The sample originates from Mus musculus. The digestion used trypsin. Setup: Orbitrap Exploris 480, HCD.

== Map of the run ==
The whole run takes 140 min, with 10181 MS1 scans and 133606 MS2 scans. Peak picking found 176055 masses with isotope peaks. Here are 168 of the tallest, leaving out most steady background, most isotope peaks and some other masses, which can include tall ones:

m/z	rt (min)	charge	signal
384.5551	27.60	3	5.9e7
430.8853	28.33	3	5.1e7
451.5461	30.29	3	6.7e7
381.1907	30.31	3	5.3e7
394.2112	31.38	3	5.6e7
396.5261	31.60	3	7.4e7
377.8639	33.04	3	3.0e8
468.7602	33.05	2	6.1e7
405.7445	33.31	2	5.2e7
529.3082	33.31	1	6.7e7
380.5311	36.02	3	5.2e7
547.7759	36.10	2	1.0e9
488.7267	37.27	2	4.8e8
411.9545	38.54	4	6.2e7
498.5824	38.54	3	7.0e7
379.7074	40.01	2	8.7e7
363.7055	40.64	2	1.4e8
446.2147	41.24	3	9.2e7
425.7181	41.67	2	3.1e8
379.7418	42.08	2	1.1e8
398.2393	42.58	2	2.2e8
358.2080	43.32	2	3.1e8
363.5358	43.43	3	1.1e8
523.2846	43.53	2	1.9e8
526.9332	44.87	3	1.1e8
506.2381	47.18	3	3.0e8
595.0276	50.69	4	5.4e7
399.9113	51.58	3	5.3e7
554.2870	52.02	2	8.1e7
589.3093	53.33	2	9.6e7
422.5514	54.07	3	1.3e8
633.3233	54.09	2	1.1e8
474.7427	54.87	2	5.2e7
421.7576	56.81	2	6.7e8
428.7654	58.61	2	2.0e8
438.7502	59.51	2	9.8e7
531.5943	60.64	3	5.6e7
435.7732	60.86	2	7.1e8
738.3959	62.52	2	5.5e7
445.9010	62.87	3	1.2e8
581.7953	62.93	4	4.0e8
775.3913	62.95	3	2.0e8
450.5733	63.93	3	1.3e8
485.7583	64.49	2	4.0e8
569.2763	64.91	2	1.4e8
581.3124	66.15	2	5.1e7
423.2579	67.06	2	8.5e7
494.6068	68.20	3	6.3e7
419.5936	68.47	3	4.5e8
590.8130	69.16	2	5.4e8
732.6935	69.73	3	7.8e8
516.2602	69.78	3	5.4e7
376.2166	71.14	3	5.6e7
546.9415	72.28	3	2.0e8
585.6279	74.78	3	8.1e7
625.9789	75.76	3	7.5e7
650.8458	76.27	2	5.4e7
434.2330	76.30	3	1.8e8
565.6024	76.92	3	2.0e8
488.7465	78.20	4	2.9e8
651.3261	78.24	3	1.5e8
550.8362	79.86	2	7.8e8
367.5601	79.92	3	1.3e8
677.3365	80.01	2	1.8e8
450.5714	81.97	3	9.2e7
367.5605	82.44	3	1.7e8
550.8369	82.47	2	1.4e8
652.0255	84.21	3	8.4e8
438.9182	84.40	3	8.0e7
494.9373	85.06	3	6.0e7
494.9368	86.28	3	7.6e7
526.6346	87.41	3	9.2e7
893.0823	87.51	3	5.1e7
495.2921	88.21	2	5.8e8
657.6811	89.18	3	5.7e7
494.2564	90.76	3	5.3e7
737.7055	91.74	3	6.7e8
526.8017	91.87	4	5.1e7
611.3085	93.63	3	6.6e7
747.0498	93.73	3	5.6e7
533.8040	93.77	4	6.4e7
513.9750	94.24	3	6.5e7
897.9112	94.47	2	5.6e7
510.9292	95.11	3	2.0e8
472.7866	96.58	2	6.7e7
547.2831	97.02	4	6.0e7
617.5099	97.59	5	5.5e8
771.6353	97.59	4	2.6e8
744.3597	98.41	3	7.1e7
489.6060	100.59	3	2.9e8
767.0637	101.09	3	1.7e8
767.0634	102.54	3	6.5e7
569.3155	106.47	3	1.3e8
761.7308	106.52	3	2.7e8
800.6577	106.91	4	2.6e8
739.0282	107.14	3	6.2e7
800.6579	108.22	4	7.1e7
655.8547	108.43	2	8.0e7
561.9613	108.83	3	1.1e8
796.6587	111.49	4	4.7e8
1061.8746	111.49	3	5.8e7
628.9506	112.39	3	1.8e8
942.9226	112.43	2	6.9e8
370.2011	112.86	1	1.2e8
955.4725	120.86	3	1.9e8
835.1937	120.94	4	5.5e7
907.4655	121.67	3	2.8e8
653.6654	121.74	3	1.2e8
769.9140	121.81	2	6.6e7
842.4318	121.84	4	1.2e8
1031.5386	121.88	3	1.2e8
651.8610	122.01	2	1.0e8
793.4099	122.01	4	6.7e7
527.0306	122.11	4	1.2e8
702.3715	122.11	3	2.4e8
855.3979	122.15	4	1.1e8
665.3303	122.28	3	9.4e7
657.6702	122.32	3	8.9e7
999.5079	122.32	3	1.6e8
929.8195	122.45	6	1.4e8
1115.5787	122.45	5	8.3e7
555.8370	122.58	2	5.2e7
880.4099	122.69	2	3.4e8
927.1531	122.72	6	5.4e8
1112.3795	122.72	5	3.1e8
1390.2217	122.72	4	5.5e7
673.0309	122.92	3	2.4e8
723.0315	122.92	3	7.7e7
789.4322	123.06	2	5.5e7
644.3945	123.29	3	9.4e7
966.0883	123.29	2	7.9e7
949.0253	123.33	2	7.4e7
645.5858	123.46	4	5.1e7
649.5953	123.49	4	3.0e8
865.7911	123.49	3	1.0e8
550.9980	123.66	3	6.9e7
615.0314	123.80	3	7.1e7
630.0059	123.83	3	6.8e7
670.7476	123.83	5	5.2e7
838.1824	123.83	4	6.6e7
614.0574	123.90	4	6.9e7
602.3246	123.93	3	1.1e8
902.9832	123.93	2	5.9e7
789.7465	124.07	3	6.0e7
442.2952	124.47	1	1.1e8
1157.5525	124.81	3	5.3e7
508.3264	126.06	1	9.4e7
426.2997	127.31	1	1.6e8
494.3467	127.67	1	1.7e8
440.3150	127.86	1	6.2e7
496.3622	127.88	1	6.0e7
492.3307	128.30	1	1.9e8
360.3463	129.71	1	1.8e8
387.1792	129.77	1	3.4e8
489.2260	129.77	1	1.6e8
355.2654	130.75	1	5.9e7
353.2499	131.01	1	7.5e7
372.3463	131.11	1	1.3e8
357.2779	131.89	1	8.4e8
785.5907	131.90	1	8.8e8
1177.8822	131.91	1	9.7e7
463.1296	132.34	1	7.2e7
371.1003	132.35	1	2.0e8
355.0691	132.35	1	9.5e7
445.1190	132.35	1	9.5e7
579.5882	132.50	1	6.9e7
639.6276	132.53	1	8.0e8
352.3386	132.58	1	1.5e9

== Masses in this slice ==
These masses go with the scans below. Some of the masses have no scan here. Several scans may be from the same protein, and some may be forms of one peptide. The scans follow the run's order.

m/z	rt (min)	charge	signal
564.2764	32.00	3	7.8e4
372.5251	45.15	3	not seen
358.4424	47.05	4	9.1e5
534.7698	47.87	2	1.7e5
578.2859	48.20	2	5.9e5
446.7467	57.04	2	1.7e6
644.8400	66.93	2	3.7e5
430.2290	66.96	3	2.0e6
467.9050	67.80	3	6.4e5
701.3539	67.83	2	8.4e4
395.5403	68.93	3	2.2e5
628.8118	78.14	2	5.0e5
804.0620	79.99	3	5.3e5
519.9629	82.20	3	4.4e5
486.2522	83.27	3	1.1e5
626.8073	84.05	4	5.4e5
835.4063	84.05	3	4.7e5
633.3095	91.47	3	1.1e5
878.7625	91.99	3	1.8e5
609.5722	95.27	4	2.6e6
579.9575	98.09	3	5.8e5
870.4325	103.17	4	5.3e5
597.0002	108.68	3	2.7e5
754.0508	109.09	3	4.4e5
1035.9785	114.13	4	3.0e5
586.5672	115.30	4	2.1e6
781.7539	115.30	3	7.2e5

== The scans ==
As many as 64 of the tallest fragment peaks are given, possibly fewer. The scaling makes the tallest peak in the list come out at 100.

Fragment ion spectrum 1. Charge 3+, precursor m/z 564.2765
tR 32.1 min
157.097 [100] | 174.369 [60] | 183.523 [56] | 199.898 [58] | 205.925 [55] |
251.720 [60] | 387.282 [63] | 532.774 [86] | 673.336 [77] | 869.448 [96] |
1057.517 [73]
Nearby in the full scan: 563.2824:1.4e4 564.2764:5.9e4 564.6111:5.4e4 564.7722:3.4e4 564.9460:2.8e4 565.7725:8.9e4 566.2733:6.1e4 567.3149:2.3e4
Shortlist:
  SPPASGHSTPVGPTQDR (0.60)
  anything else (0.40)
Source protein: Protein phosphatase Slingshot homolog 3 (Ssh3, Q8K330), if the peptide is right
Annotation:
157.097 [100] [a2] | 174.369 [60] [?] | 183.523 [56] [?] | 199.898 [58] [?] | 205.925 [55] [?] |
251.720 [60] [?] | 387.282 [63] [?] | 532.774 [86] [?] | 673.336 [77] [y6] | 869.448 [96] [y8] |
1057.517 [73] [y10]

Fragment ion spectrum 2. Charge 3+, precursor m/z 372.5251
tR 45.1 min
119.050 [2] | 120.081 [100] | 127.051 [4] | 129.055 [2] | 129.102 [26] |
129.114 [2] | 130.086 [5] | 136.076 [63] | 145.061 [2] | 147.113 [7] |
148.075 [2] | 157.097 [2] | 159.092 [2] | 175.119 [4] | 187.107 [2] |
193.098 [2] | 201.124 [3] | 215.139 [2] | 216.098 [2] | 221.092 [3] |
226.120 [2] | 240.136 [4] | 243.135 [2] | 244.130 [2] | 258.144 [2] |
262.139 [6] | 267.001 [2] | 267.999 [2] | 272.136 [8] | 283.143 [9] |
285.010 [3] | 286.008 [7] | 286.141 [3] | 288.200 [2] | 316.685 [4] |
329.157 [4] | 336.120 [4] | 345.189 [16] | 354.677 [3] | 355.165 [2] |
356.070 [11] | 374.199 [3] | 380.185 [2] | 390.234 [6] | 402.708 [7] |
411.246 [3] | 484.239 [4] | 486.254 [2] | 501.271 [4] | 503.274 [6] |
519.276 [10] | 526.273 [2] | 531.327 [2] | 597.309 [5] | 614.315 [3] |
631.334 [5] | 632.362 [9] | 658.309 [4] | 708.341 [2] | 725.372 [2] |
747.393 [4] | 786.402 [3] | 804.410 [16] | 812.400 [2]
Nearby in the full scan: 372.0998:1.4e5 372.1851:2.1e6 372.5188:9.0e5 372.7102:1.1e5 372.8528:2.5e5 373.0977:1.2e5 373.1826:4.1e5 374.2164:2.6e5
Shortlist:
  GVFSQADVHR (0.99)
Source protein: Proto-oncogene c-Rel (Rel, P15307)
Annotation:
119.050 [2] [?] | 120.081 [100] [imm F] | 127.051 [4] [?] | 129.055 [2] [?] | 129.102 [26] [a2] |
129.114 [2] [imm R] | 130.086 [5] [?] | 136.076 [63] [?] | 145.061 [2] [?] | 147.113 [7] [?] |
148.075 [2] [?] | 157.097 [2] [b2] | 159.092 [2] [?] | 175.119 [4] [y1] | 187.107 [2] [?] |
193.098 [2] [?] | 201.124 [3] [?] | 215.139 [2] [?] | 216.098 [2] [?] | 221.092 [3] [?] |
226.120 [2] [?] | 240.136 [4] [?] | 243.135 [2] [?] | 244.130 [2] [?] | 258.144 [2] [?] |
262.139 [6] [?] | 267.001 [2] [?] | 267.999 [2] [?] | 272.136 [8] [?] | 283.143 [9] [?] |
285.010 [3] [?] | 286.008 [7] [?] | 286.141 [3] [int ADV] | 288.200 [2] [?] | 316.685 [4] [?] |
329.157 [4] [?] | 336.120 [4] [?] | 345.189 [16] [?] | 354.677 [3] [y6-NH3++] | 355.165 [2] [?] |
356.070 [11] [?] | 374.199 [3] [?] | 380.185 [2] [?] | 390.234 [6] [?] | 402.708 [7] [?] |
411.246 [3] [y3] | 484.239 [4] [?] | 486.254 [2] [?] | 501.271 [4] [?] | 503.274 [6] [?] |
519.276 [10] [?] | 526.273 [2] [y4] | 531.327 [2] [?] | 597.309 [5] [y5] | 614.315 [3] [?] |
631.334 [5] [?] | 632.362 [9] [?] | 658.309 [4] [?] | 708.341 [2] [y6-NH3] | 725.372 [2] [y6] |
747.393 [4] [?] | 786.402 [3] [?] | 804.410 [16] [?] | 812.400 [2] [y7]
Probable co-eluting peptide: FYGDLEKDK, 3+, precursor 372.19. Ions: 147.11 (y1), 262.14 (y2), 390.23 (y3), 519.28 (y4), 632.36 (y5), 747.39 (y6), 804.41 (y7)

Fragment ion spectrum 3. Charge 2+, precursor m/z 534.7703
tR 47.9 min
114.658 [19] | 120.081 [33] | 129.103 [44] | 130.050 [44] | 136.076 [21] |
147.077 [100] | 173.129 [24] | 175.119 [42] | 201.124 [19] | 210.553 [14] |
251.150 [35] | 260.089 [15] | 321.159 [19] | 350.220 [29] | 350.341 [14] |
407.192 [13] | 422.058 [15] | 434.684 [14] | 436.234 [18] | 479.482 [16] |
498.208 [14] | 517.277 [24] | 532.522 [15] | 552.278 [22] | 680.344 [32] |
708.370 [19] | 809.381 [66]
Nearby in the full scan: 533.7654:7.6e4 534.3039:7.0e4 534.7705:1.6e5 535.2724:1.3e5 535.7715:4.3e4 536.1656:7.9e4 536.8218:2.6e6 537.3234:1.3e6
Shortlist:
  IHVSDQELQ (0.99)
Source protein: Ubiquitin-like modifier-activating enzyme 1 (Uba1, Q02053)
Annotation:
114.658 [19] [?] | 120.081 [33] [?] | 129.103 [44] [?] | 130.050 [44] [y1-NH3] | 136.076 [21] [?] |
147.077 [100] [y1] | 173.129 [24] [?] | 175.119 [42] [?] | 201.124 [19] [?] | 210.553 [14] [?] |
251.150 [35] [b2] | 260.089 [15] [?] | 321.159 [19] [?] | 350.220 [29] [b3] | 350.341 [14] [?] |
407.192 [13] [?] | 422.058 [15] [?] | 434.684 [14] [?] | 436.234 [18] [?] | 479.482 [16] [?] |
498.208 [14] [?] | 517.277 [24] [?] | 532.522 [15] [?] | 552.278 [22] [b5] | 680.344 [32] [b6] |
708.370 [19] [?] | 809.381 [66] [b7]

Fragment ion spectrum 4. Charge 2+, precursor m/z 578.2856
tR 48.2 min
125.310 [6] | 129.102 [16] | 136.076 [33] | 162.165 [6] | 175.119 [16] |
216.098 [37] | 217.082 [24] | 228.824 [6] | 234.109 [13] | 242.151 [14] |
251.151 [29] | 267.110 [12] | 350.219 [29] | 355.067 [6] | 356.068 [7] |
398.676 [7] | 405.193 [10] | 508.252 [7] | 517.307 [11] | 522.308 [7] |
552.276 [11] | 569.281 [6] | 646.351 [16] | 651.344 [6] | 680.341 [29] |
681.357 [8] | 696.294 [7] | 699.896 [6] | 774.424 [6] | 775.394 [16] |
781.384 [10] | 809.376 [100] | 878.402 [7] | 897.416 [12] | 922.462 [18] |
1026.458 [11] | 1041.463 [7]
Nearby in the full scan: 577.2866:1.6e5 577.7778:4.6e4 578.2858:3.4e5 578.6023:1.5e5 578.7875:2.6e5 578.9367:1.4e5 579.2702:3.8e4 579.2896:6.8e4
Against scan 3, this peptide measures about 87.03 Da heavier. The peaks in common include that scan's b2, b3, b5, b6 and b7. Shifted by that mass: that scan's y1 to 234.11 (y2 here).
Shortlist:
  IHVSDQELQS (0.99)
Source protein: Ubiquitin-like modifier-activating enzyme 1 (Uba1, Q02053)
Annotation:
125.310 [6] [?] | 129.102 [16] [?] | 136.076 [33] [?] | 162.165 [6] [?] | 175.119 [16] [?] |
216.098 [37] [y2-H2O] | 217.082 [24] [y2-NH3] | 228.824 [6] [?] | 234.109 [13] [y2] | 242.151 [14] [int LQ] |
251.151 [29] [b2] | 267.110 [12] [?] | 350.219 [29] [b3] | 355.067 [6] [?] | 356.068 [7] [?] |
398.676 [7] [?] | 405.193 [10] [b7++] | 508.252 [7] [?] | 517.307 [11] [?] | 522.308 [7] [?] |
552.276 [11] [b5] | 569.281 [6] [precursor-H2O++] | 646.351 [16] [?] | 651.344 [6] [?] | 680.341 [29] [b6] |
681.357 [8] [?] | 696.294 [7] [?] | 699.896 [6] [?] | 774.424 [6] [?] | 775.394 [16] [?] |
781.384 [10] [a7] | 809.376 [100] [b7] | 878.402 [7] [?] | 897.416 [12] [?] | 922.462 [18] [b8] |
1026.458 [11] [?] | 1041.463 [7] [?]

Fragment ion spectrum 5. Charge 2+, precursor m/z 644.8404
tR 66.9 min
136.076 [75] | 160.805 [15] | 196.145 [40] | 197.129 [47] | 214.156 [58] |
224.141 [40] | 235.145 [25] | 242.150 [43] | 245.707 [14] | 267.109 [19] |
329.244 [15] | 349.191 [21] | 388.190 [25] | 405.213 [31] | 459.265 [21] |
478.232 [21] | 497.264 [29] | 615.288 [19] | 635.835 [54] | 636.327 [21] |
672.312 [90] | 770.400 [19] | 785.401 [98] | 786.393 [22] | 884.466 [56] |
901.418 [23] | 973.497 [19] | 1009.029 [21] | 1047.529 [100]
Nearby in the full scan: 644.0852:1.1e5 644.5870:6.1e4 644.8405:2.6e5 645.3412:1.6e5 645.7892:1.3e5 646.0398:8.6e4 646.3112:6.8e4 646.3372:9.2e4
Shortlist:
  QLYVLGHEAMK (0.99)
Source protein: Ubiquitin-like modifier-activating enzyme 1 (Uba1, Q02053) (or a close relative)
Annotation:
136.076 [75] [imm Y] | 160.805 [15] [?] | 196.145 [40] [?] | 197.129 [47] [?] | 214.156 [58] [a2] |
224.141 [40] [b2-H2O] | 235.145 [25] [?] | 242.150 [43] [b2] | 245.707 [14] [?] | 267.109 [19] [int HE] |
329.244 [15] [?] | 349.191 [21] [y3] | 388.190 [25] [b3-NH3] | 405.213 [31] [b3] | 459.265 [21] [?] |
478.232 [21] [y4] | 497.264 [29] [b9-H2O++] | 615.288 [19] [y5] | 635.835 [54] [precursor-H2O++] | 636.327 [21] [precursor-NH3++] |
672.312 [90] [y6] | 770.400 [19] [?] | 785.401 [98] [y7] | 786.393 [22] [?] | 884.466 [56] [y8] |
901.418 [23] [?] | 973.497 [19] [?] | 1009.029 [21] [?] | 1047.529 [100] [y9]

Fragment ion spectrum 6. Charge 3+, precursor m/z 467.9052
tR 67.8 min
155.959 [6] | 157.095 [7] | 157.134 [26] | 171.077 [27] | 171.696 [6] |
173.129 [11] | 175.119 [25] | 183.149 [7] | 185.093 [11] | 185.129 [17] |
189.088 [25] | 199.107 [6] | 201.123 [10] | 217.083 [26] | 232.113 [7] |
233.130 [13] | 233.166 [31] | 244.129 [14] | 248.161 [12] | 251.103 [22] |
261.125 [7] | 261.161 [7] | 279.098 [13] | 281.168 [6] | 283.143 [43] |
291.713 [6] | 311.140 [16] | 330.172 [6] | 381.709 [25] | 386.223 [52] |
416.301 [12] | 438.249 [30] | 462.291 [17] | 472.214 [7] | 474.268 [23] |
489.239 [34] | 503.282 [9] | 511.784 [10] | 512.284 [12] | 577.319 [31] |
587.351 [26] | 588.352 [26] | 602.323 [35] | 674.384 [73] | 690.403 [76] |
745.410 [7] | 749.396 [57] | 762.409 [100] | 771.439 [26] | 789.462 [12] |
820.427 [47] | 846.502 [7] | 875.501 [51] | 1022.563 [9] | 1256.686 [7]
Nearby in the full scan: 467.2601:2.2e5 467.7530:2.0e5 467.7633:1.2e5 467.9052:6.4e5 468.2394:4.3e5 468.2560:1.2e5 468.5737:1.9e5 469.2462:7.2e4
Shortlist:
  TDYFLSSGDKIR (0.99)
Source protein: Phytanoyl-CoA dioxygenase domain-containing protein 1 (Phyhd1, Q9DB26)
Annotation:
155.959 [6] [?] | 157.095 [7] [?] | 157.134 [26] [?] | 171.077 [27] [?] | 171.696 [6] [?] |
173.129 [11] [?] | 175.119 [25] [y1] | 183.149 [7] [?] | 185.093 [11] [?] | 185.129 [17] [?] |
189.088 [25] [a2] | 199.107 [6] [?] | 201.123 [10] [?] | 217.083 [26] [b2] | 232.113 [7] [?] |
233.130 [13] [?] | 233.166 [31] [?] | 244.129 [14] [?] | 248.161 [12] [?] | 251.103 [22] [?] |
261.125 [7] [?] | 261.161 [7] [?] | 279.098 [13] [?] | 281.168 [6] [?] | 283.143 [43] [?] |
291.713 [6] [?] | 311.140 [16] [?] | 330.172 [6] [?] | 381.709 [25] [y7++] | 386.223 [52] [?] |
416.301 [12] [y3] | 438.249 [30] [y8++] | 462.291 [17] [?] | 472.214 [7] [?] | 474.268 [23] [?] |
489.239 [34] [?] | 503.282 [9] [?] | 511.784 [10] [y9++] | 512.284 [12] [y9++ M+1] | 577.319 [31] [?] |
587.351 [26] [?] | 588.352 [26] [y5] | 602.323 [35] [?] | 674.384 [73] [?] | 690.403 [76] [?] |
745.410 [7] [?] | 749.396 [57] [?] | 762.409 [100] [y7] | 771.439 [26] [?] | 789.462 [12] [?] |
820.427 [47] [?] | 846.502 [7] [?] | 875.501 [51] [y8] | 1022.563 [9] [y9] | 1256.686 [7] [?]

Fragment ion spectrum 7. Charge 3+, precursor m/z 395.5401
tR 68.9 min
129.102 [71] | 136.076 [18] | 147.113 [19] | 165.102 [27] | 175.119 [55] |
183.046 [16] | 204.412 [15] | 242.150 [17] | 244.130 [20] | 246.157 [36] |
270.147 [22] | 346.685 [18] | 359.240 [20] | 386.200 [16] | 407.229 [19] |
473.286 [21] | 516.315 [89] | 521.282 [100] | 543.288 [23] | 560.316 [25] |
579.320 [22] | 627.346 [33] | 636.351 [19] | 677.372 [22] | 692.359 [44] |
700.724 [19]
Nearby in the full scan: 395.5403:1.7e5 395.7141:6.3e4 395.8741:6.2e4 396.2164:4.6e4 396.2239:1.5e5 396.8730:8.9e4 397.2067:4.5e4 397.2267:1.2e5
Shortlist:
  KDSFFSNIAR (0.99)
Source protein: TBC1 domain family member 5 (Tbc1d5, Q80XQ2)
Annotation:
129.102 [71] [?] | 136.076 [18] [?] | 147.113 [19] [?] | 165.102 [27] [?] | 175.119 [55] [y1] |
183.046 [16] [?] | 204.412 [15] [?] | 242.150 [17] [?] | 244.130 [20] [b2] | 246.157 [36] [y2] |
270.147 [22] [?] | 346.685 [18] [?] | 359.240 [20] [y3] | 386.200 [16] [?] | 407.229 [19] [?] |
473.286 [21] [y4] | 516.315 [89] [?] | 521.282 [100] [?] | 543.288 [23] [y5-NH3] | 560.316 [25] [y5] |
579.320 [22] [?] | 627.346 [33] [?] | 636.351 [19] [?] | 677.372 [22] [?] | 692.359 [44] [?] |
700.724 [19] [?]

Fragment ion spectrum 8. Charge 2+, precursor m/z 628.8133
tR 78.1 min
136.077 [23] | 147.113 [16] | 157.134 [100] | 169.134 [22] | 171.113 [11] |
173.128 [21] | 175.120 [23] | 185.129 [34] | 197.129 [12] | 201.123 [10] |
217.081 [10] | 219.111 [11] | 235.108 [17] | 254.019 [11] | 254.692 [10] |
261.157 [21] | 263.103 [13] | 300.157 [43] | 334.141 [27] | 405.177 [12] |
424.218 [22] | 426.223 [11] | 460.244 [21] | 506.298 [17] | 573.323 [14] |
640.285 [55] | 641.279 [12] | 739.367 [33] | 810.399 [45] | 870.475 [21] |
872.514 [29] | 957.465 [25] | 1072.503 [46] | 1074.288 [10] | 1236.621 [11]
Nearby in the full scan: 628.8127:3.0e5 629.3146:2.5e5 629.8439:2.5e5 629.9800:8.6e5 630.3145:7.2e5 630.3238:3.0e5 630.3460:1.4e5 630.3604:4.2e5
Shortlist:
  ALDFAVSEYNK (0.99)
Source protein: Cystatin-C (Cst3, P21460)
Annotation:
136.077 [23] [imm Y] | 147.113 [16] [y1] | 157.134 [100] [a2] | 169.134 [22] [?] | 171.113 [11] [int AV] |
173.128 [21] [?] | 175.120 [23] [?] | 185.129 [34] [b2] | 197.129 [12] [?] | 201.123 [10] [?] |
217.081 [10] [int SE] | 219.111 [11] [?] | 235.108 [17] [int DF-CO] | 254.019 [11] [?] | 254.692 [10] [?] |
261.157 [21] [y2] | 263.103 [13] [int DF] | 300.157 [43] [b3] | 334.141 [27] [int DFA] | 405.177 [12] [?] |
424.218 [22] [y3] | 426.223 [11] [?] | 460.244 [21] [?] | 506.298 [17] [?] | 573.323 [14] [?] |
640.285 [55] [y5] | 641.279 [12] [?] | 739.367 [33] [y6] | 810.399 [45] [y7] | 870.475 [21] [?] |
872.514 [29] [?] | 957.465 [25] [y8] | 1072.503 [46] [y9] | 1074.288 [10] [?] | 1236.621 [11] [?]

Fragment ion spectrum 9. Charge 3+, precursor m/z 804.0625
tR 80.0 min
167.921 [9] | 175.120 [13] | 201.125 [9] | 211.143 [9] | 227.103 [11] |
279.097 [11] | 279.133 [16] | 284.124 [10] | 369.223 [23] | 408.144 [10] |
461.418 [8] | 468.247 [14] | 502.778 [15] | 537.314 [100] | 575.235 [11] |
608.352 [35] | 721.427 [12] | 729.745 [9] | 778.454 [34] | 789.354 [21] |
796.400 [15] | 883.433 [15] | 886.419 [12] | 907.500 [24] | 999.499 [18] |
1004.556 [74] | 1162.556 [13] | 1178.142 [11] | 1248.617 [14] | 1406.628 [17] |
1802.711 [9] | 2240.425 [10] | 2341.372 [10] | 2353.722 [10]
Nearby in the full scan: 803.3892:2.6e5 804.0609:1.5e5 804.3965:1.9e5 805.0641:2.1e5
Shortlist:
  LTDSKEDPIYDEPEGLAPAPPR (0.99)
Source protein: Docking protein 1 (Dok1, P97465)
Annotation:
167.921 [9] [?] | 175.120 [13] [y1] | 201.125 [9] [?] | 211.143 [9] [int PI] | 227.103 [11] [int EP] |
279.097 [11] [int YD] | 279.133 [16] [?] | 284.124 [10] [int PEG] | 369.223 [23] [y3] | 408.144 [10] [?] |
461.418 [8] [?] | 468.247 [14] [int PEGLA] | 502.778 [15] [y10++] | 537.314 [100] [y5] | 575.235 [11] [?] |
608.352 [35] [y6] | 721.427 [12] [y7] | 729.745 [9] [?] | 778.454 [34] [y8] | 789.354 [21] [b7] |
796.400 [15] [?] | 883.433 [15] [?] | 886.419 [12] [b8] | 907.500 [24] [y9] | 999.499 [18] [b9] |
1004.556 [74] [y10] | 1162.556 [13] [b10] | 1178.142 [11] [?] | 1248.617 [14] [y12] | 1406.628 [17] [b12] |
1802.711 [9] [?] | 2240.425 [10] [?] | 2341.372 [10] [?] | 2353.722 [10] [?]

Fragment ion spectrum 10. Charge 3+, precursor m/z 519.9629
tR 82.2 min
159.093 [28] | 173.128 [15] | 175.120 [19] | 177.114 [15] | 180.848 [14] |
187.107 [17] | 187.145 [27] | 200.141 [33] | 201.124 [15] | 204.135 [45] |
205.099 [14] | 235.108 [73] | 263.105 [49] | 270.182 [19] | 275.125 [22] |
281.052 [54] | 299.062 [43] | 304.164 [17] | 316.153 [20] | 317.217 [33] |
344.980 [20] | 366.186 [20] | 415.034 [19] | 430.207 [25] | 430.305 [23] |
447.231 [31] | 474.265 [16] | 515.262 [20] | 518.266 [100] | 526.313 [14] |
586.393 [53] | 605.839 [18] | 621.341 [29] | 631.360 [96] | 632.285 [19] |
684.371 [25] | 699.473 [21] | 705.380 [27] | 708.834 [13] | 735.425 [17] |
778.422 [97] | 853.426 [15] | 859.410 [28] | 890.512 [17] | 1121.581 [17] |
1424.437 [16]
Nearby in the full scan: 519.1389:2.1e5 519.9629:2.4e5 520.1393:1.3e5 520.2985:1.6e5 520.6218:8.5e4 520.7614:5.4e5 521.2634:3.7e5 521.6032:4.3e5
Shortlist:
  NLHHEVELGVLLGK (0.99)
Source protein: Oxaloacetate tautomerase FAHD1, mitochondrial (Fahd1, Q8R0F8)
Annotation:
159.093 [28] [?] | 173.128 [15] [?] | 175.120 [19] [?] | 177.114 [15] [?] | 180.848 [14] [?] |
187.107 [17] [y2-NH3] | 187.145 [27] [?] | 200.141 [33] [a2] | 201.124 [15] [?] | 204.135 [45] [y2] |
205.099 [14] [?] | 235.108 [73] [?] | 263.105 [49] [?] | 270.182 [19] [int LGV] | 275.125 [22] [?] |
281.052 [54] [?] | 299.062 [43] [?] | 304.164 [17] [?] | 316.153 [20] [b5++] | 317.217 [33] [y3] |
344.980 [20] [?] | 366.186 [20] [?] | 415.034 [19] [?] | 430.207 [25] [b7++] | 430.305 [23] [y4] |
447.231 [31] [?] | 474.265 [16] [?] | 515.262 [20] [b9++] | 518.266 [100] [?] | 526.313 [14] [?] |
586.393 [53] [y6] | 605.839 [18] [?] | 621.341 [29] [b11++] | 631.360 [96] [?] | 632.285 [19] [?] |
684.371 [25] [?] | 699.473 [21] [y7] | 705.380 [27] [?] | 708.834 [13] [?] | 735.425 [17] [?] |
778.422 [97] [?] | 853.426 [15] [?] | 859.410 [28] [b7] | 890.512 [17] [?] | 1121.581 [17] [?] |
1424.437 [16] [?]

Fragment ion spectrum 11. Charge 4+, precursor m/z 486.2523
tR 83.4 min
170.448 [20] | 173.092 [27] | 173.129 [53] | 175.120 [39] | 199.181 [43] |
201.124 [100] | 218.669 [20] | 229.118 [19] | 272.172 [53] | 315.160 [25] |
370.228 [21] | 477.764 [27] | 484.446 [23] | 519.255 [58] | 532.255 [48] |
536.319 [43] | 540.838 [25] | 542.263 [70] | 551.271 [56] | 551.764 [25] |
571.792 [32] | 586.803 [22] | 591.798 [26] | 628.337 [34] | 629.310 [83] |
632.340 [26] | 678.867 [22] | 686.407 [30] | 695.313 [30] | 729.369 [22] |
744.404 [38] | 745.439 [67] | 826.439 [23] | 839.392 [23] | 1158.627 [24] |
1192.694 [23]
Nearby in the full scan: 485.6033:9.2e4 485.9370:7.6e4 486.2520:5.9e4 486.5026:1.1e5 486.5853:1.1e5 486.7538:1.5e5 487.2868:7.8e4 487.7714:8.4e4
Shortlist:
  KESNLFSHGTVLPEMPR (0.90)
Source protein: Proto-oncogene c-Rel (Rel, P15307)
Annotation:
170.448 [20] [?] | 173.092 [27] [b3++] | 173.129 [53] [?] | 175.120 [39] [y1] | 199.181 [43] [?] |
201.124 [100] [?] | 218.669 [20] [?] | 229.118 [19] [?] | 272.172 [53] [y2] | 315.160 [25] [y5++] |
370.228 [21] [?] | 477.764 [27] [?] | 484.446 [23] [?] | 519.255 [58] [?] | 532.255 [48] [y4] |
536.319 [43] [?] | 540.838 [25] [?] | 542.263 [70] [b10-H2O++] | 551.271 [56] [b10++] | 551.764 [25] [?] |
571.792 [32] [?] | 586.803 [22] [?] | 591.798 [26] [b11-H2O++] | 628.337 [34] [?] | 629.310 [83] [y5] |
632.340 [26] [?] | 678.867 [22] [?] | 686.407 [30] [?] | 695.313 [30] [?] | 729.369 [22] [?] |
744.404 [38] [?] | 745.439 [67] [?] | 826.439 [23] [?] | 839.392 [23] [?] | 1158.627 [24] [?] |
1192.694 [23] [?]

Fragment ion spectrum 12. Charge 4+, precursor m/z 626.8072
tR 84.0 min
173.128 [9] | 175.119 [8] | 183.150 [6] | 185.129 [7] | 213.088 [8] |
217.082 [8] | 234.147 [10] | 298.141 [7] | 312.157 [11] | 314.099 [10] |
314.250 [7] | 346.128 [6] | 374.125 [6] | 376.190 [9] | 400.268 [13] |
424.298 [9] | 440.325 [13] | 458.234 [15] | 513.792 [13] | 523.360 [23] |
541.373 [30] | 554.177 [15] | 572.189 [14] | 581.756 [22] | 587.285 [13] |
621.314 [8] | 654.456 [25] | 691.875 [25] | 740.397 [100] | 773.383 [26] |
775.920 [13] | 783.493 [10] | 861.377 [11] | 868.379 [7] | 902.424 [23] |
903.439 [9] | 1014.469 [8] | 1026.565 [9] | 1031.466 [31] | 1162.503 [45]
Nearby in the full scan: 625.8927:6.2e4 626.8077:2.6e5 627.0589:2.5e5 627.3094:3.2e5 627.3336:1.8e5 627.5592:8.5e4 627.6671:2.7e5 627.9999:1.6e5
Shortlist:
  KVLVTIEEDDTVMEESVESHSK (0.99)
Source protein: N-acetylneuraminate-9-phosphate synthase (Nans, Q99J77)
Annotation:
173.128 [9] [?] | 175.119 [8] [?] | 183.150 [6] [?] | 185.129 [7] [?] | 213.088 [8] [?] |
217.082 [8] [int DT] | 234.147 [10] [y2] | 298.141 [7] [?] | 312.157 [11] [?] | 314.099 [10] [?] |
314.250 [7] [?] | 346.128 [6] [int EES] | 374.125 [6] [?] | 376.190 [9] [?] | 400.268 [13] [?] |
424.298 [9] [?] | 440.325 [13] [b4] | 458.234 [15] [y4] | 513.792 [13] [?] | 523.360 [23] [b5-H2O] |
541.373 [30] [b5] | 554.177 [15] [?] | 572.189 [14] [?] | 581.756 [22] [y10++] | 587.285 [13] [y5] |
621.314 [8] [?] | 654.456 [25] [b6] | 691.875 [25] [?] | 740.397 [100] [?] | 773.383 [26] [y7] |
775.920 [13] [?] | 783.493 [10] [b7] | 861.377 [11] [y15++] | 868.379 [7] [?] | 902.424 [23] [y8] |
903.439 [9] [?] | 1014.469 [8] [?] | 1026.565 [9] [?] | 1031.466 [31] [y9] | 1162.503 [45] [y10]

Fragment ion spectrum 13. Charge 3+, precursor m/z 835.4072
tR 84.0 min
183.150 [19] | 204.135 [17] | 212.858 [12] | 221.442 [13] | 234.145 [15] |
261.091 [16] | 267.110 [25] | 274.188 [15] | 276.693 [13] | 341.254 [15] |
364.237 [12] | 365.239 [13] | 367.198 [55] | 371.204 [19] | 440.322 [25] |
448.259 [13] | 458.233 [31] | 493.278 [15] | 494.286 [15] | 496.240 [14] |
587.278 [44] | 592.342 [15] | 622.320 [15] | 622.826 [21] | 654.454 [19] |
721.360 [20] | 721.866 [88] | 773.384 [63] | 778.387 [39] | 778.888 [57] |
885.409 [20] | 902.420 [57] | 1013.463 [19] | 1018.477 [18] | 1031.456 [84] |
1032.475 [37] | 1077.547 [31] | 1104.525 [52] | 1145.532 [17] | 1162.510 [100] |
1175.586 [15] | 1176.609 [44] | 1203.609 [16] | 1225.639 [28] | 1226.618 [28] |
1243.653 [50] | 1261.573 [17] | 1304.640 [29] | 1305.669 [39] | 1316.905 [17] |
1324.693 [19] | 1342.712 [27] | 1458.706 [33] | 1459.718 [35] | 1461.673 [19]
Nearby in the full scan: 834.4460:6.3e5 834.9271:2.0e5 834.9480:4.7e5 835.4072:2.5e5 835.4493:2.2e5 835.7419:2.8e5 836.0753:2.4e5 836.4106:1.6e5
Same neutral mass as scan 12, at another charge and at about the same time. Shared peaks include scan 12's b6, y2, y4, y5, y7, y8, y9 and y10.
Shortlist:
  KVLVTIEEDDTVMEESVESHSK (0.99)
Source protein: N-acetylneuraminate-9-phosphate synthase (Nans, Q99J77)
Annotation:
183.150 [19] [?] | 204.135 [17] [?] | 212.858 [12] [?] | 221.442 [13] [?] | 234.145 [15] [y2] |
261.091 [16] [int ME] | 267.110 [25] [?] | 274.188 [15] [?] | 276.693 [13] [?] | 341.254 [15] [b3] |
364.237 [12] [?] | 365.239 [13] [?] | 367.198 [55] [?] | 371.204 [19] [y3] | 440.322 [25] [b4] |
448.259 [13] [b8-NH3++] | 458.233 [31] [y4] | 493.278 [15] [?] | 494.286 [15] [?] | 496.240 [14] [?] |
587.278 [44] [y5] | 592.342 [15] [?] | 622.320 [15] [b11++] | 622.826 [21] [b11++ M+1] | 654.454 [19] [b6] |
721.360 [20] [?] | 721.866 [88] [?] | 773.384 [63] [y7] | 778.387 [39] [?] | 778.888 [57] [?] |
885.409 [20] [?] | 902.420 [57] [y8] | 1013.463 [19] [y9-H2O] | 1018.477 [18] [?] | 1031.456 [84] [y9] |
1032.475 [37] [?] | 1077.547 [31] [?] | 1104.525 [52] [?] | 1145.532 [17] [?] | 1162.510 [100] [y10] |
1175.586 [15] [?] | 1176.609 [44] [?] | 1203.609 [16] [?] | 1225.639 [28] [b11-H2O] | 1226.618 [28] [b11-NH3] |
1243.653 [50] [b11] | 1261.573 [17] [y11] | 1304.640 [29] [?] | 1305.669 [39] [?] | 1316.905 [17] [?] |
1324.693 [19] [b12-H2O] | 1342.712 [27] [b12] | 1458.706 [33] [?] | 1459.718 [35] [?] | 1461.673 [19] [?]
Probable co-eluting peptide: LPGPTVSASYSLEYGK, 2+, precursor 834.93. Ions: 204.14 (y2), 367.20 (y3), 496.24 (y4), 1104.53 (y10), 1304.64 (y12), 1458.71 (y14)

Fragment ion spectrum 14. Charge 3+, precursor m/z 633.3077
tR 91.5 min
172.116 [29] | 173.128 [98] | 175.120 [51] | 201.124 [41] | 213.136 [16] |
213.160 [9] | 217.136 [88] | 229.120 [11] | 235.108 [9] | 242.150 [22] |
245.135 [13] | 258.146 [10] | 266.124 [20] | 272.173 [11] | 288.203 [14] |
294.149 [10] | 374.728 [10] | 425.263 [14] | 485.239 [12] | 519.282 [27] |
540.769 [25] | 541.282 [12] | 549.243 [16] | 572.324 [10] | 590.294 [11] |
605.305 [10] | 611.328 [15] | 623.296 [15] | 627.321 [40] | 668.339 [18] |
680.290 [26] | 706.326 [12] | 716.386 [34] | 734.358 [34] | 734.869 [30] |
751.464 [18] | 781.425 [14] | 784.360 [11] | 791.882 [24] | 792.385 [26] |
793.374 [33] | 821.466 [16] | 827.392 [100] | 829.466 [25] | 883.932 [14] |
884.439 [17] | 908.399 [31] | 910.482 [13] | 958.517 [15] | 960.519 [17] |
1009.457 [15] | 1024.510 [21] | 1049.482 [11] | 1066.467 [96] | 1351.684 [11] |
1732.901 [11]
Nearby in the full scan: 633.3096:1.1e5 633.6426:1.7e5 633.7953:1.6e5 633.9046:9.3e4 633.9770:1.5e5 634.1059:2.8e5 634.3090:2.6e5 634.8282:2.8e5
Shortlist:
  MIADVDTDSPREVFFR (0.90)
Source protein: Apoptosis regulator BAX (Bax, Q07813)
Annotation:
172.116 [29] [?] | 173.128 [98] [?] | 175.120 [51] [y1] | 201.124 [41] [?] | 213.136 [16] [?] |
213.160 [9] [?] | 217.136 [88] [a2] | 229.120 [11] [?] | 235.108 [9] [?] | 242.150 [22] [?] |
245.135 [13] [b2] | 258.146 [10] [?] | 266.124 [20] [?] | 272.173 [11] [?] | 288.203 [14] [?] |
294.149 [10] [?] | 374.728 [10] [?] | 425.263 [14] [?] | 485.239 [12] [?] | 519.282 [27] [y8++] |
540.769 [25] [?] | 541.282 [12] [?] | 549.243 [16] [?] | 572.324 [10] [?] | 590.294 [11] [?] |
605.305 [10] [?] | 611.328 [15] [?] | 623.296 [15] [?] | 627.321 [40] [y10++] | 668.339 [18] [?] |
680.290 [26] [?] | 706.326 [12] [b13-H2O++] | 716.386 [34] [?] | 734.358 [34] [y12++] | 734.869 [30] [?] |
751.464 [18] [?] | 781.425 [14] [?] | 784.360 [11] [?] | 791.882 [24] [y13++] | 792.385 [26] [y13++ M+1] |
793.374 [33] [?] | 821.466 [16] [?] | 827.392 [100] [y14++] | 829.466 [25] [?] | 883.932 [14] [y15++] |
884.439 [17] [y15++ M+1] | 908.399 [31] [?] | 910.482 [13] [?] | 958.517 [15] [?] | 960.519 [17] [?] |
1009.457 [15] [?] | 1024.510 [21] [?] | 1049.482 [11] [?] | 1066.467 [96] [?] | 1351.684 [11] [?] |
1732.901 [11] [?]
Probable co-eluting peptide: SLGTDLMNEMR, 2+, precursor 633.80. Ions: 201.12 (b2), 258.15 (b3), 549.24 (y4), 680.29 (y5), 793.37 (y6), 908.40 (y7), 1066.47 (y9)

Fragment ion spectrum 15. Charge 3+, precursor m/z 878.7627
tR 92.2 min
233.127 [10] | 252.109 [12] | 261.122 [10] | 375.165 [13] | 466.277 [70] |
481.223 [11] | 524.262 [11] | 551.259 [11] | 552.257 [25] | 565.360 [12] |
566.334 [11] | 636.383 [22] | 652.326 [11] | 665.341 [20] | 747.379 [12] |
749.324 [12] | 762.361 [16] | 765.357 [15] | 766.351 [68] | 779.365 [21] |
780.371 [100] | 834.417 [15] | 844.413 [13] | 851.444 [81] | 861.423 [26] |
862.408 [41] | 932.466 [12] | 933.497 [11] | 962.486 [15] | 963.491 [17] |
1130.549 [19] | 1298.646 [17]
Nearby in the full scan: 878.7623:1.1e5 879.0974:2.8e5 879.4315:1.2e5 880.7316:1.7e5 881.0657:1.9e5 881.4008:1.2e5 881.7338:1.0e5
Shortlist:
  LKEEGYELPYNPATDDYAVPPPR (0.60)
  anything else (0.40)
Source protein: Docking protein 1 (Dok1, P97465), if the peptide is right
Annotation:
233.127 [10] [?] | 252.109 [12] [?] | 261.122 [10] [?] | 375.165 [13] [int PYN] | 466.277 [70] [y4] |
481.223 [11] [?] | 524.262 [11] [?] | 551.259 [11] [?] | 552.257 [25] [?] | 565.360 [12] [?] |
566.334 [11] [?] | 636.383 [22] [y6] | 652.326 [11] [?] | 665.341 [20] [?] | 747.379 [12] [?] |
749.324 [12] [?] | 762.361 [16] [?] | 765.357 [15] [?] | 766.351 [68] [?] | 779.365 [21] [y14-H2O++] |
780.371 [100] [?] | 834.417 [15] [?] | 844.413 [13] [?] | 851.444 [81] [?] | 861.423 [26] [?] |
862.408 [41] [?] | 932.466 [12] [?] | 933.497 [11] [?] | 962.486 [15] [b8] | 963.491 [17] [b8 M+1] |
1130.549 [19] [y10] | 1298.646 [17] [y12]

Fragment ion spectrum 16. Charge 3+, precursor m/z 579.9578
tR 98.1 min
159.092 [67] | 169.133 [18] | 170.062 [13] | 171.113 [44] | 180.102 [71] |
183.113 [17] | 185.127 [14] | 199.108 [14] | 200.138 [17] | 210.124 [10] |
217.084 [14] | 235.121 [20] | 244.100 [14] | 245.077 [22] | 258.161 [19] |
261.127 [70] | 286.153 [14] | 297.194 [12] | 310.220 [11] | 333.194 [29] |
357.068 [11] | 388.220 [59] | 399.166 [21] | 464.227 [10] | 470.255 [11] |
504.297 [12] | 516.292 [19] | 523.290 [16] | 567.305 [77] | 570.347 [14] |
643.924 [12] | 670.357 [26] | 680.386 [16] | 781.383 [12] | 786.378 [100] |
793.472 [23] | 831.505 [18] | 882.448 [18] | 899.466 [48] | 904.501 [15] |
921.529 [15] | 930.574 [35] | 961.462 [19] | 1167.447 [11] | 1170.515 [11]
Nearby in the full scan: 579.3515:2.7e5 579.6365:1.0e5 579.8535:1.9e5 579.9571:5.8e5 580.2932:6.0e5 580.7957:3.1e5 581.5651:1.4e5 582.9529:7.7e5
Shortlist:
  VWDEESAQLLPHWK (0.99)
Source protein: Protein phosphatase Slingshot homolog 3 (Ssh3, Q8K330)
Annotation:
159.092 [67] [imm W] | 169.133 [18] [?] | 170.062 [13] [?] | 171.113 [44] [?] | 180.102 [71] [?] |
183.113 [17] [?] | 185.127 [14] [?] | 199.108 [14] [?] | 200.138 [17] [?] | 210.124 [10] [?] |
217.084 [14] [?] | 235.121 [20] [?] | 244.100 [14] [?] | 245.077 [22] [?] | 258.161 [19] [a2] |
261.127 [70] [?] | 286.153 [14] [b2] | 297.194 [12] [?] | 310.220 [11] [?] | 333.194 [29] [y2] |
357.068 [11] [?] | 388.220 [59] [?] | 399.166 [21] [?] | 464.227 [10] [?] | 470.255 [11] [y3] |
504.297 [12] [?] | 516.292 [19] [?] | 523.290 [16] [?] | 567.305 [77] [y4] | 570.347 [14] [?] |
643.924 [12] [?] | 670.357 [26] [?] | 680.386 [16] [y5] | 781.383 [12] [?] | 786.378 [100] [?] |
793.472 [23] [y6] | 831.505 [18] [?] | 882.448 [18] [?] | 899.466 [48] [?] | 904.501 [15] [y7-NH3] |
921.529 [15] [y7] | 930.574 [35] [?] | 961.462 [19] [?] | 1167.447 [11] [?] | 1170.515 [11] [?]

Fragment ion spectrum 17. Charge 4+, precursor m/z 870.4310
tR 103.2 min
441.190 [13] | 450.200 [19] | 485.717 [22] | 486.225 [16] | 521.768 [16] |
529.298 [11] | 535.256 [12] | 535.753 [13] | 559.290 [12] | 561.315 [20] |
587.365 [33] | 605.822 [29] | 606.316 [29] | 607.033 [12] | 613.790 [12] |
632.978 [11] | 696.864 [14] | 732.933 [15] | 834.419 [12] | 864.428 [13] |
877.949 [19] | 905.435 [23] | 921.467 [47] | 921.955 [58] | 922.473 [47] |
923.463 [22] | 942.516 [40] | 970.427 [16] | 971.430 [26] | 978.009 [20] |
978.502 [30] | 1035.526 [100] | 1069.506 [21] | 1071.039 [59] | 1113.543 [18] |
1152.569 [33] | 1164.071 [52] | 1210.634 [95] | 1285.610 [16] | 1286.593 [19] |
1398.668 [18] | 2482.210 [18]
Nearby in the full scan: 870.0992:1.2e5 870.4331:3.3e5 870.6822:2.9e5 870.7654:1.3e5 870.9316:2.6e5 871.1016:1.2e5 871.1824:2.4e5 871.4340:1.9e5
Shortlist:
  AVTLHDQGTTQWADLSSQFYLREEDIGKNR (0.90)
Source protein: Ubiquitin-like modifier-activating enzyme 1 (Uba1, Q02053)
Annotation:
441.190 [13] [?] | 450.200 [19] [int SSQF] | 485.717 [22] [?] | 486.225 [16] [?] | 521.768 [16] [?] |
529.298 [11] [?] | 535.256 [12] [?] | 535.753 [13] [?] | 559.290 [12] [?] | 561.315 [20] [?] |
587.365 [33] [y5] | 605.822 [29] [?] | 606.316 [29] [?] | 607.033 [12] [?] | 613.790 [12] [?] |
632.978 [11] [?] | 696.864 [14] [y11++] | 732.933 [15] [?] | 834.419 [12] [?] | 864.428 [13] [?] |
877.949 [19] [y14++] | 905.435 [23] [?] | 921.467 [47] [y15++] | 921.955 [58] [?] | 922.473 [47] [?] |
923.463 [22] [b9] | 942.516 [40] [?] | 970.427 [16] [?] | 971.430 [26] [?] | 978.009 [20] [y16++] |
978.502 [30] [?] | 1035.526 [100] [y17++] | 1069.506 [21] [?] | 1071.039 [59] [y18++] | 1113.543 [18] [?] |
1152.569 [33] [b11] | 1164.071 [52] [y19++] | 1210.634 [95] [?] | 1285.610 [16] [?] | 1286.593 [19] [?] |
1398.668 [18] [?] | 2482.210 [18] [?]
Probable co-eluting peptide: HGLEVSEM(ox)AVSELPGNPNAVWTVR, 3+, precursor 870.10. Ions: 561.32 (y4), 942.52 (y8), 1069.51 (b10), 1210.63 (y11), 1398.67 (b13)

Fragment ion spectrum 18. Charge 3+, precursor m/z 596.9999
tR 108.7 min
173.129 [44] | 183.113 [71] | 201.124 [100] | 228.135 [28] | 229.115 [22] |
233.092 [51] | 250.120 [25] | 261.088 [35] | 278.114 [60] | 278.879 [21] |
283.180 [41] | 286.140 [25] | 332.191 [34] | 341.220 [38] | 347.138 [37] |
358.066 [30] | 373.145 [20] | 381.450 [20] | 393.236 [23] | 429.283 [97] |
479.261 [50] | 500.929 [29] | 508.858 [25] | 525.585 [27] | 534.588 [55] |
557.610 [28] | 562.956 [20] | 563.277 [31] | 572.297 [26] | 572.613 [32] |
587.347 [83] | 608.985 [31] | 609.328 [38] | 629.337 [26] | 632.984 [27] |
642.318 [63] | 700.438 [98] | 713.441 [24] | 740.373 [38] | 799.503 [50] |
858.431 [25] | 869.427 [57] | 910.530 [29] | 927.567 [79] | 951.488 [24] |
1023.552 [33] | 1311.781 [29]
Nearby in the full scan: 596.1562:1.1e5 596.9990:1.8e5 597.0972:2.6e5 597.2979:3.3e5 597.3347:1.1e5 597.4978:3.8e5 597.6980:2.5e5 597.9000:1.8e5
Shortlist:
  YNSLGDLVQVLGTPGKK (0.90)
Source protein: NHL repeat-containing protein 3 (Nhlrc3, Q8CCH2)
Annotation:
173.129 [44] [?] | 183.113 [71] [?] | 201.124 [100] [?] | 228.135 [28] [?] | 229.115 [22] [?] |
233.092 [51] [?] | 250.120 [25] [a2] | 261.088 [35] [b2-NH3] | 278.114 [60] [b2] | 278.879 [21] [?] |
283.180 [41] [int PGK] | 286.140 [25] [int LGD] | 332.191 [34] [?] | 341.220 [38] [int LVQ] | 347.138 [37] [b3-H2O] |
358.066 [30] [?] | 373.145 [20] [?] | 381.450 [20] [?] | 393.236 [23] [?] | 429.283 [97] [y4] |
479.261 [50] [?] | 500.929 [29] [?] | 508.858 [25] [?] | 525.585 [27] [?] | 534.588 [55] [?] |
557.610 [28] [?] | 562.956 [20] [?] | 563.277 [31] [?] | 572.297 [26] [?] | 572.613 [32] [?] |
587.347 [83] [y6] | 608.985 [31] [?] | 609.328 [38] [?] | 629.337 [26] [?] | 632.984 [27] [?] |
642.318 [63] [?] | 700.438 [98] [y7] | 713.441 [24] [?] | 740.373 [38] [?] | 799.503 [50] [y8] |
858.431 [25] [?] | 869.427 [57] [?] | 910.530 [29] [y9-NH3] | 927.567 [79] [y9] | 951.488 [24] [?] |
1023.552 [33] [?] | 1311.781 [29] [y13]

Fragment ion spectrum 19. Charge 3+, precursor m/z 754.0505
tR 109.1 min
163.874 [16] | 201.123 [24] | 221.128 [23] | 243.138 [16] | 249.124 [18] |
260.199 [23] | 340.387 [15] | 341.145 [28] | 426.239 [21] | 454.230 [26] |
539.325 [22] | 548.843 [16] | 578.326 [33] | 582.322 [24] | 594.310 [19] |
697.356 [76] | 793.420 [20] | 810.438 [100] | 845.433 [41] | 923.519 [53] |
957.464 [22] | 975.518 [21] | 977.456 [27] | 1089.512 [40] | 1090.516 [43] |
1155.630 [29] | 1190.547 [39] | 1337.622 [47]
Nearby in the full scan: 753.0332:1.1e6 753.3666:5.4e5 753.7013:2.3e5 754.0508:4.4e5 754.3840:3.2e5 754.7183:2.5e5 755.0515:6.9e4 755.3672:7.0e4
Shortlist:
  DLKPENLLFTDENDNLEIK (0.90)
Source protein: Ribosomal protein S6 kinase alpha-5 (Rps6ka5, Q8C050)
Annotation:
163.874 [16] [?] | 201.123 [24] [a2] | 221.128 [23] [int FT-CO] | 243.138 [16] [?] | 249.124 [18] [int FT] |
260.199 [23] [y2] | 340.387 [15] [?] | 341.145 [28] [int PEN] | 426.239 [21] [?] | 454.230 [26] [int PENL] |
539.325 [22] [?] | 548.843 [16] [?] | 578.326 [33] [?] | 582.322 [24] [?] | 594.310 [19] [?] |
697.356 [76] [b6] | 793.420 [20] [b7-NH3] | 810.438 [100] [b7] | 845.433 [41] [y7] | 923.519 [53] [b8] |
957.464 [22] [y8-NH3] | 975.518 [21] [?] | 977.456 [27] [?] | 1089.512 [40] [y9] | 1090.516 [43] [y9 M+1] |
1155.630 [29] [?] | 1190.547 [39] [y10] | 1337.622 [47] [y11]

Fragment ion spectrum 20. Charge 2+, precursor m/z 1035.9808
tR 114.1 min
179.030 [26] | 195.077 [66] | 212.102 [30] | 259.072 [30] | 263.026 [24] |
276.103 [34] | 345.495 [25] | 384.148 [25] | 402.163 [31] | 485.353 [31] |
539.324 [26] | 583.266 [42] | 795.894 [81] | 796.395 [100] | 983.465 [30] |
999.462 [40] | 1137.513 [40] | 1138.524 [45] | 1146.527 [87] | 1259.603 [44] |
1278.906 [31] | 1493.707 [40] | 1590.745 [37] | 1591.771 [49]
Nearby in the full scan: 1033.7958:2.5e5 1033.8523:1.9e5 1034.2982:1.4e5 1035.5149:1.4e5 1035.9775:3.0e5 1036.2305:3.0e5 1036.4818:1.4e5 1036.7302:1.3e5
Shortlist:
  MSGLRYNEWLQDGSQLSS (0.60)
  anything else (0.40)
Source protein: Ribosomal protein S6 kinase alpha-5 (Rps6ka5, Q8C050), if the peptide is right
Annotation:
179.030 [26] [?] | 195.077 [66] [?] | 212.102 [30] [?] | 259.072 [30] [?] | 263.026 [24] [?] |
276.103 [34] [b3] | 345.495 [25] [?] | 384.148 [25] [?] | 402.163 [31] [?] | 485.353 [31] [?] |
539.324 [26] [?] | 583.266 [42] [?] | 795.894 [81] [?] | 796.395 [100] [?] | 983.465 [30] [b17++] |
999.462 [40] [?] | 1137.513 [40] [b9] | 1138.524 [45] [b9 M+1] | 1146.527 [87] [?] | 1259.603 [44] [?] |
1278.906 [31] [?] | 1493.707 [40] [b12] | 1590.745 [37] [?] | 1591.771 [49] [?]

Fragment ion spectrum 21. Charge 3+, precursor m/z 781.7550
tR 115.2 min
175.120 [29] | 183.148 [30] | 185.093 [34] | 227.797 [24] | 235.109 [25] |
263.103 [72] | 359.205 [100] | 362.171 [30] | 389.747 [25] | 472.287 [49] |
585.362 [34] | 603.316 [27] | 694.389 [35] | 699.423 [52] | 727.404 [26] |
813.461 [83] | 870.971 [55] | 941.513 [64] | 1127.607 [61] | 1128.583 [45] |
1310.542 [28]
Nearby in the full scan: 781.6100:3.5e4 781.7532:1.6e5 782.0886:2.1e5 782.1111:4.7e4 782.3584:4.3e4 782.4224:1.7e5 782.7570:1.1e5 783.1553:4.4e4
Shortlist:
  FDVQLKDLEKWQNNLLPSR (0.99)
Source protein: Small ribosomal subunit protein uS8 (Rps15a, P62245)
Annotation:
175.120 [29] [y1] | 183.148 [30] [?] | 185.093 [34] [int PS] | 227.797 [24] [?] | 235.109 [25] [a2] |
263.103 [72] [b2] | 359.205 [100] [y3] | 362.171 [30] [b3] | 389.747 [25] [?] | 472.287 [49] [y4] |
585.362 [34] [y5] | 603.316 [27] [b5] | 694.389 [35] [y17+++] | 699.423 [52] [y6] | 727.404 [26] [?] |
813.461 [83] [y7] | 870.971 [55] [y14++] | 941.513 [64] [y8] | 1127.607 [61] [y9] | 1128.583 [45] [?] |
1310.542 [28] [?]

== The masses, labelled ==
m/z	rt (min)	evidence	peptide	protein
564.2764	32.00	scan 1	SPPASGHSTPVGPTQDR (uncertain)	Ssh3, if the peptide is right
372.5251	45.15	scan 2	GVFSQADVHR	Rel
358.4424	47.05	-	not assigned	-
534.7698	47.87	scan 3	IHVSDQELQ	Uba1
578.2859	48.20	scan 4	IHVSDQELQS	Uba1
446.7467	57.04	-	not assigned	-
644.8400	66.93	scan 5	QLYVLGHEAMK	Uba1 (or a close relative)
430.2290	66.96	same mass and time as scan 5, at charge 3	QLYVLGHEAMK	Uba1 (or a close relative)
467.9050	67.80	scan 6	TDYFLSSGDKIR	Phyhd1
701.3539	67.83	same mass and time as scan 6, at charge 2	TDYFLSSGDKIR	Phyhd1
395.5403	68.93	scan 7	KDSFFSNIAR	Tbc1d5
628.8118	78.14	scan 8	ALDFAVSEYNK	Cst3
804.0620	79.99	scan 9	LTDSKEDPIYDEPEGLAPAPPR	Dok1
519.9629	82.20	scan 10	NLHHEVELGVLLGK	Fahd1
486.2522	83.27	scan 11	KESNLFSHGTVLPEMPR	Rel
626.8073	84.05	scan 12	KVLVTIEEDDTVMEESVESHSK	Nans
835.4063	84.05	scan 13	KVLVTIEEDDTVMEESVESHSK	Nans
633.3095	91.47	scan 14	MIADVDTDSPREVFFR	Bax
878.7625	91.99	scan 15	LKEEGYELPYNPATDDYAVPPPR (uncertain)	Dok1, if the peptide is right
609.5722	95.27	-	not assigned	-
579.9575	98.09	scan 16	VWDEESAQLLPHWK	Ssh3
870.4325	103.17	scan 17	AVTLHDQGTTQWADLSSQFYLREEDIGKNR	Uba1
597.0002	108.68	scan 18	YNSLGDLVQVLGTPGKK	Nhlrc3
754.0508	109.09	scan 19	DLKPENLLFTDENDNLEIK	Rps6ka5
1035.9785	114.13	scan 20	MSGLRYNEWLQDGSQLSS (uncertain)	Rps6ka5, if the peptide is right
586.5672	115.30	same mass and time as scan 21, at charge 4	FDVQLKDLEKWQNNLLPSR	Rps15a
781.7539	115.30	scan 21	FDVQLKDLEKWQNNLLPSR	Rps15a

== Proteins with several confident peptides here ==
- Scans 2 and 11: 2 peptides of Proto-oncogene c-Rel (Rel, P15307). These scans cover residues 229-238 and 330-346 of its 587 residues.
- Scans 3, 4, 5 and 17: 4 peptides of Ubiquitin-like modifier-activating enzyme 1 (Uba1, Q02053). These scans cover residues 58-68, 98-127 and 807-816 of its 1058 residues. 1 of the peptides could also come from a close relative.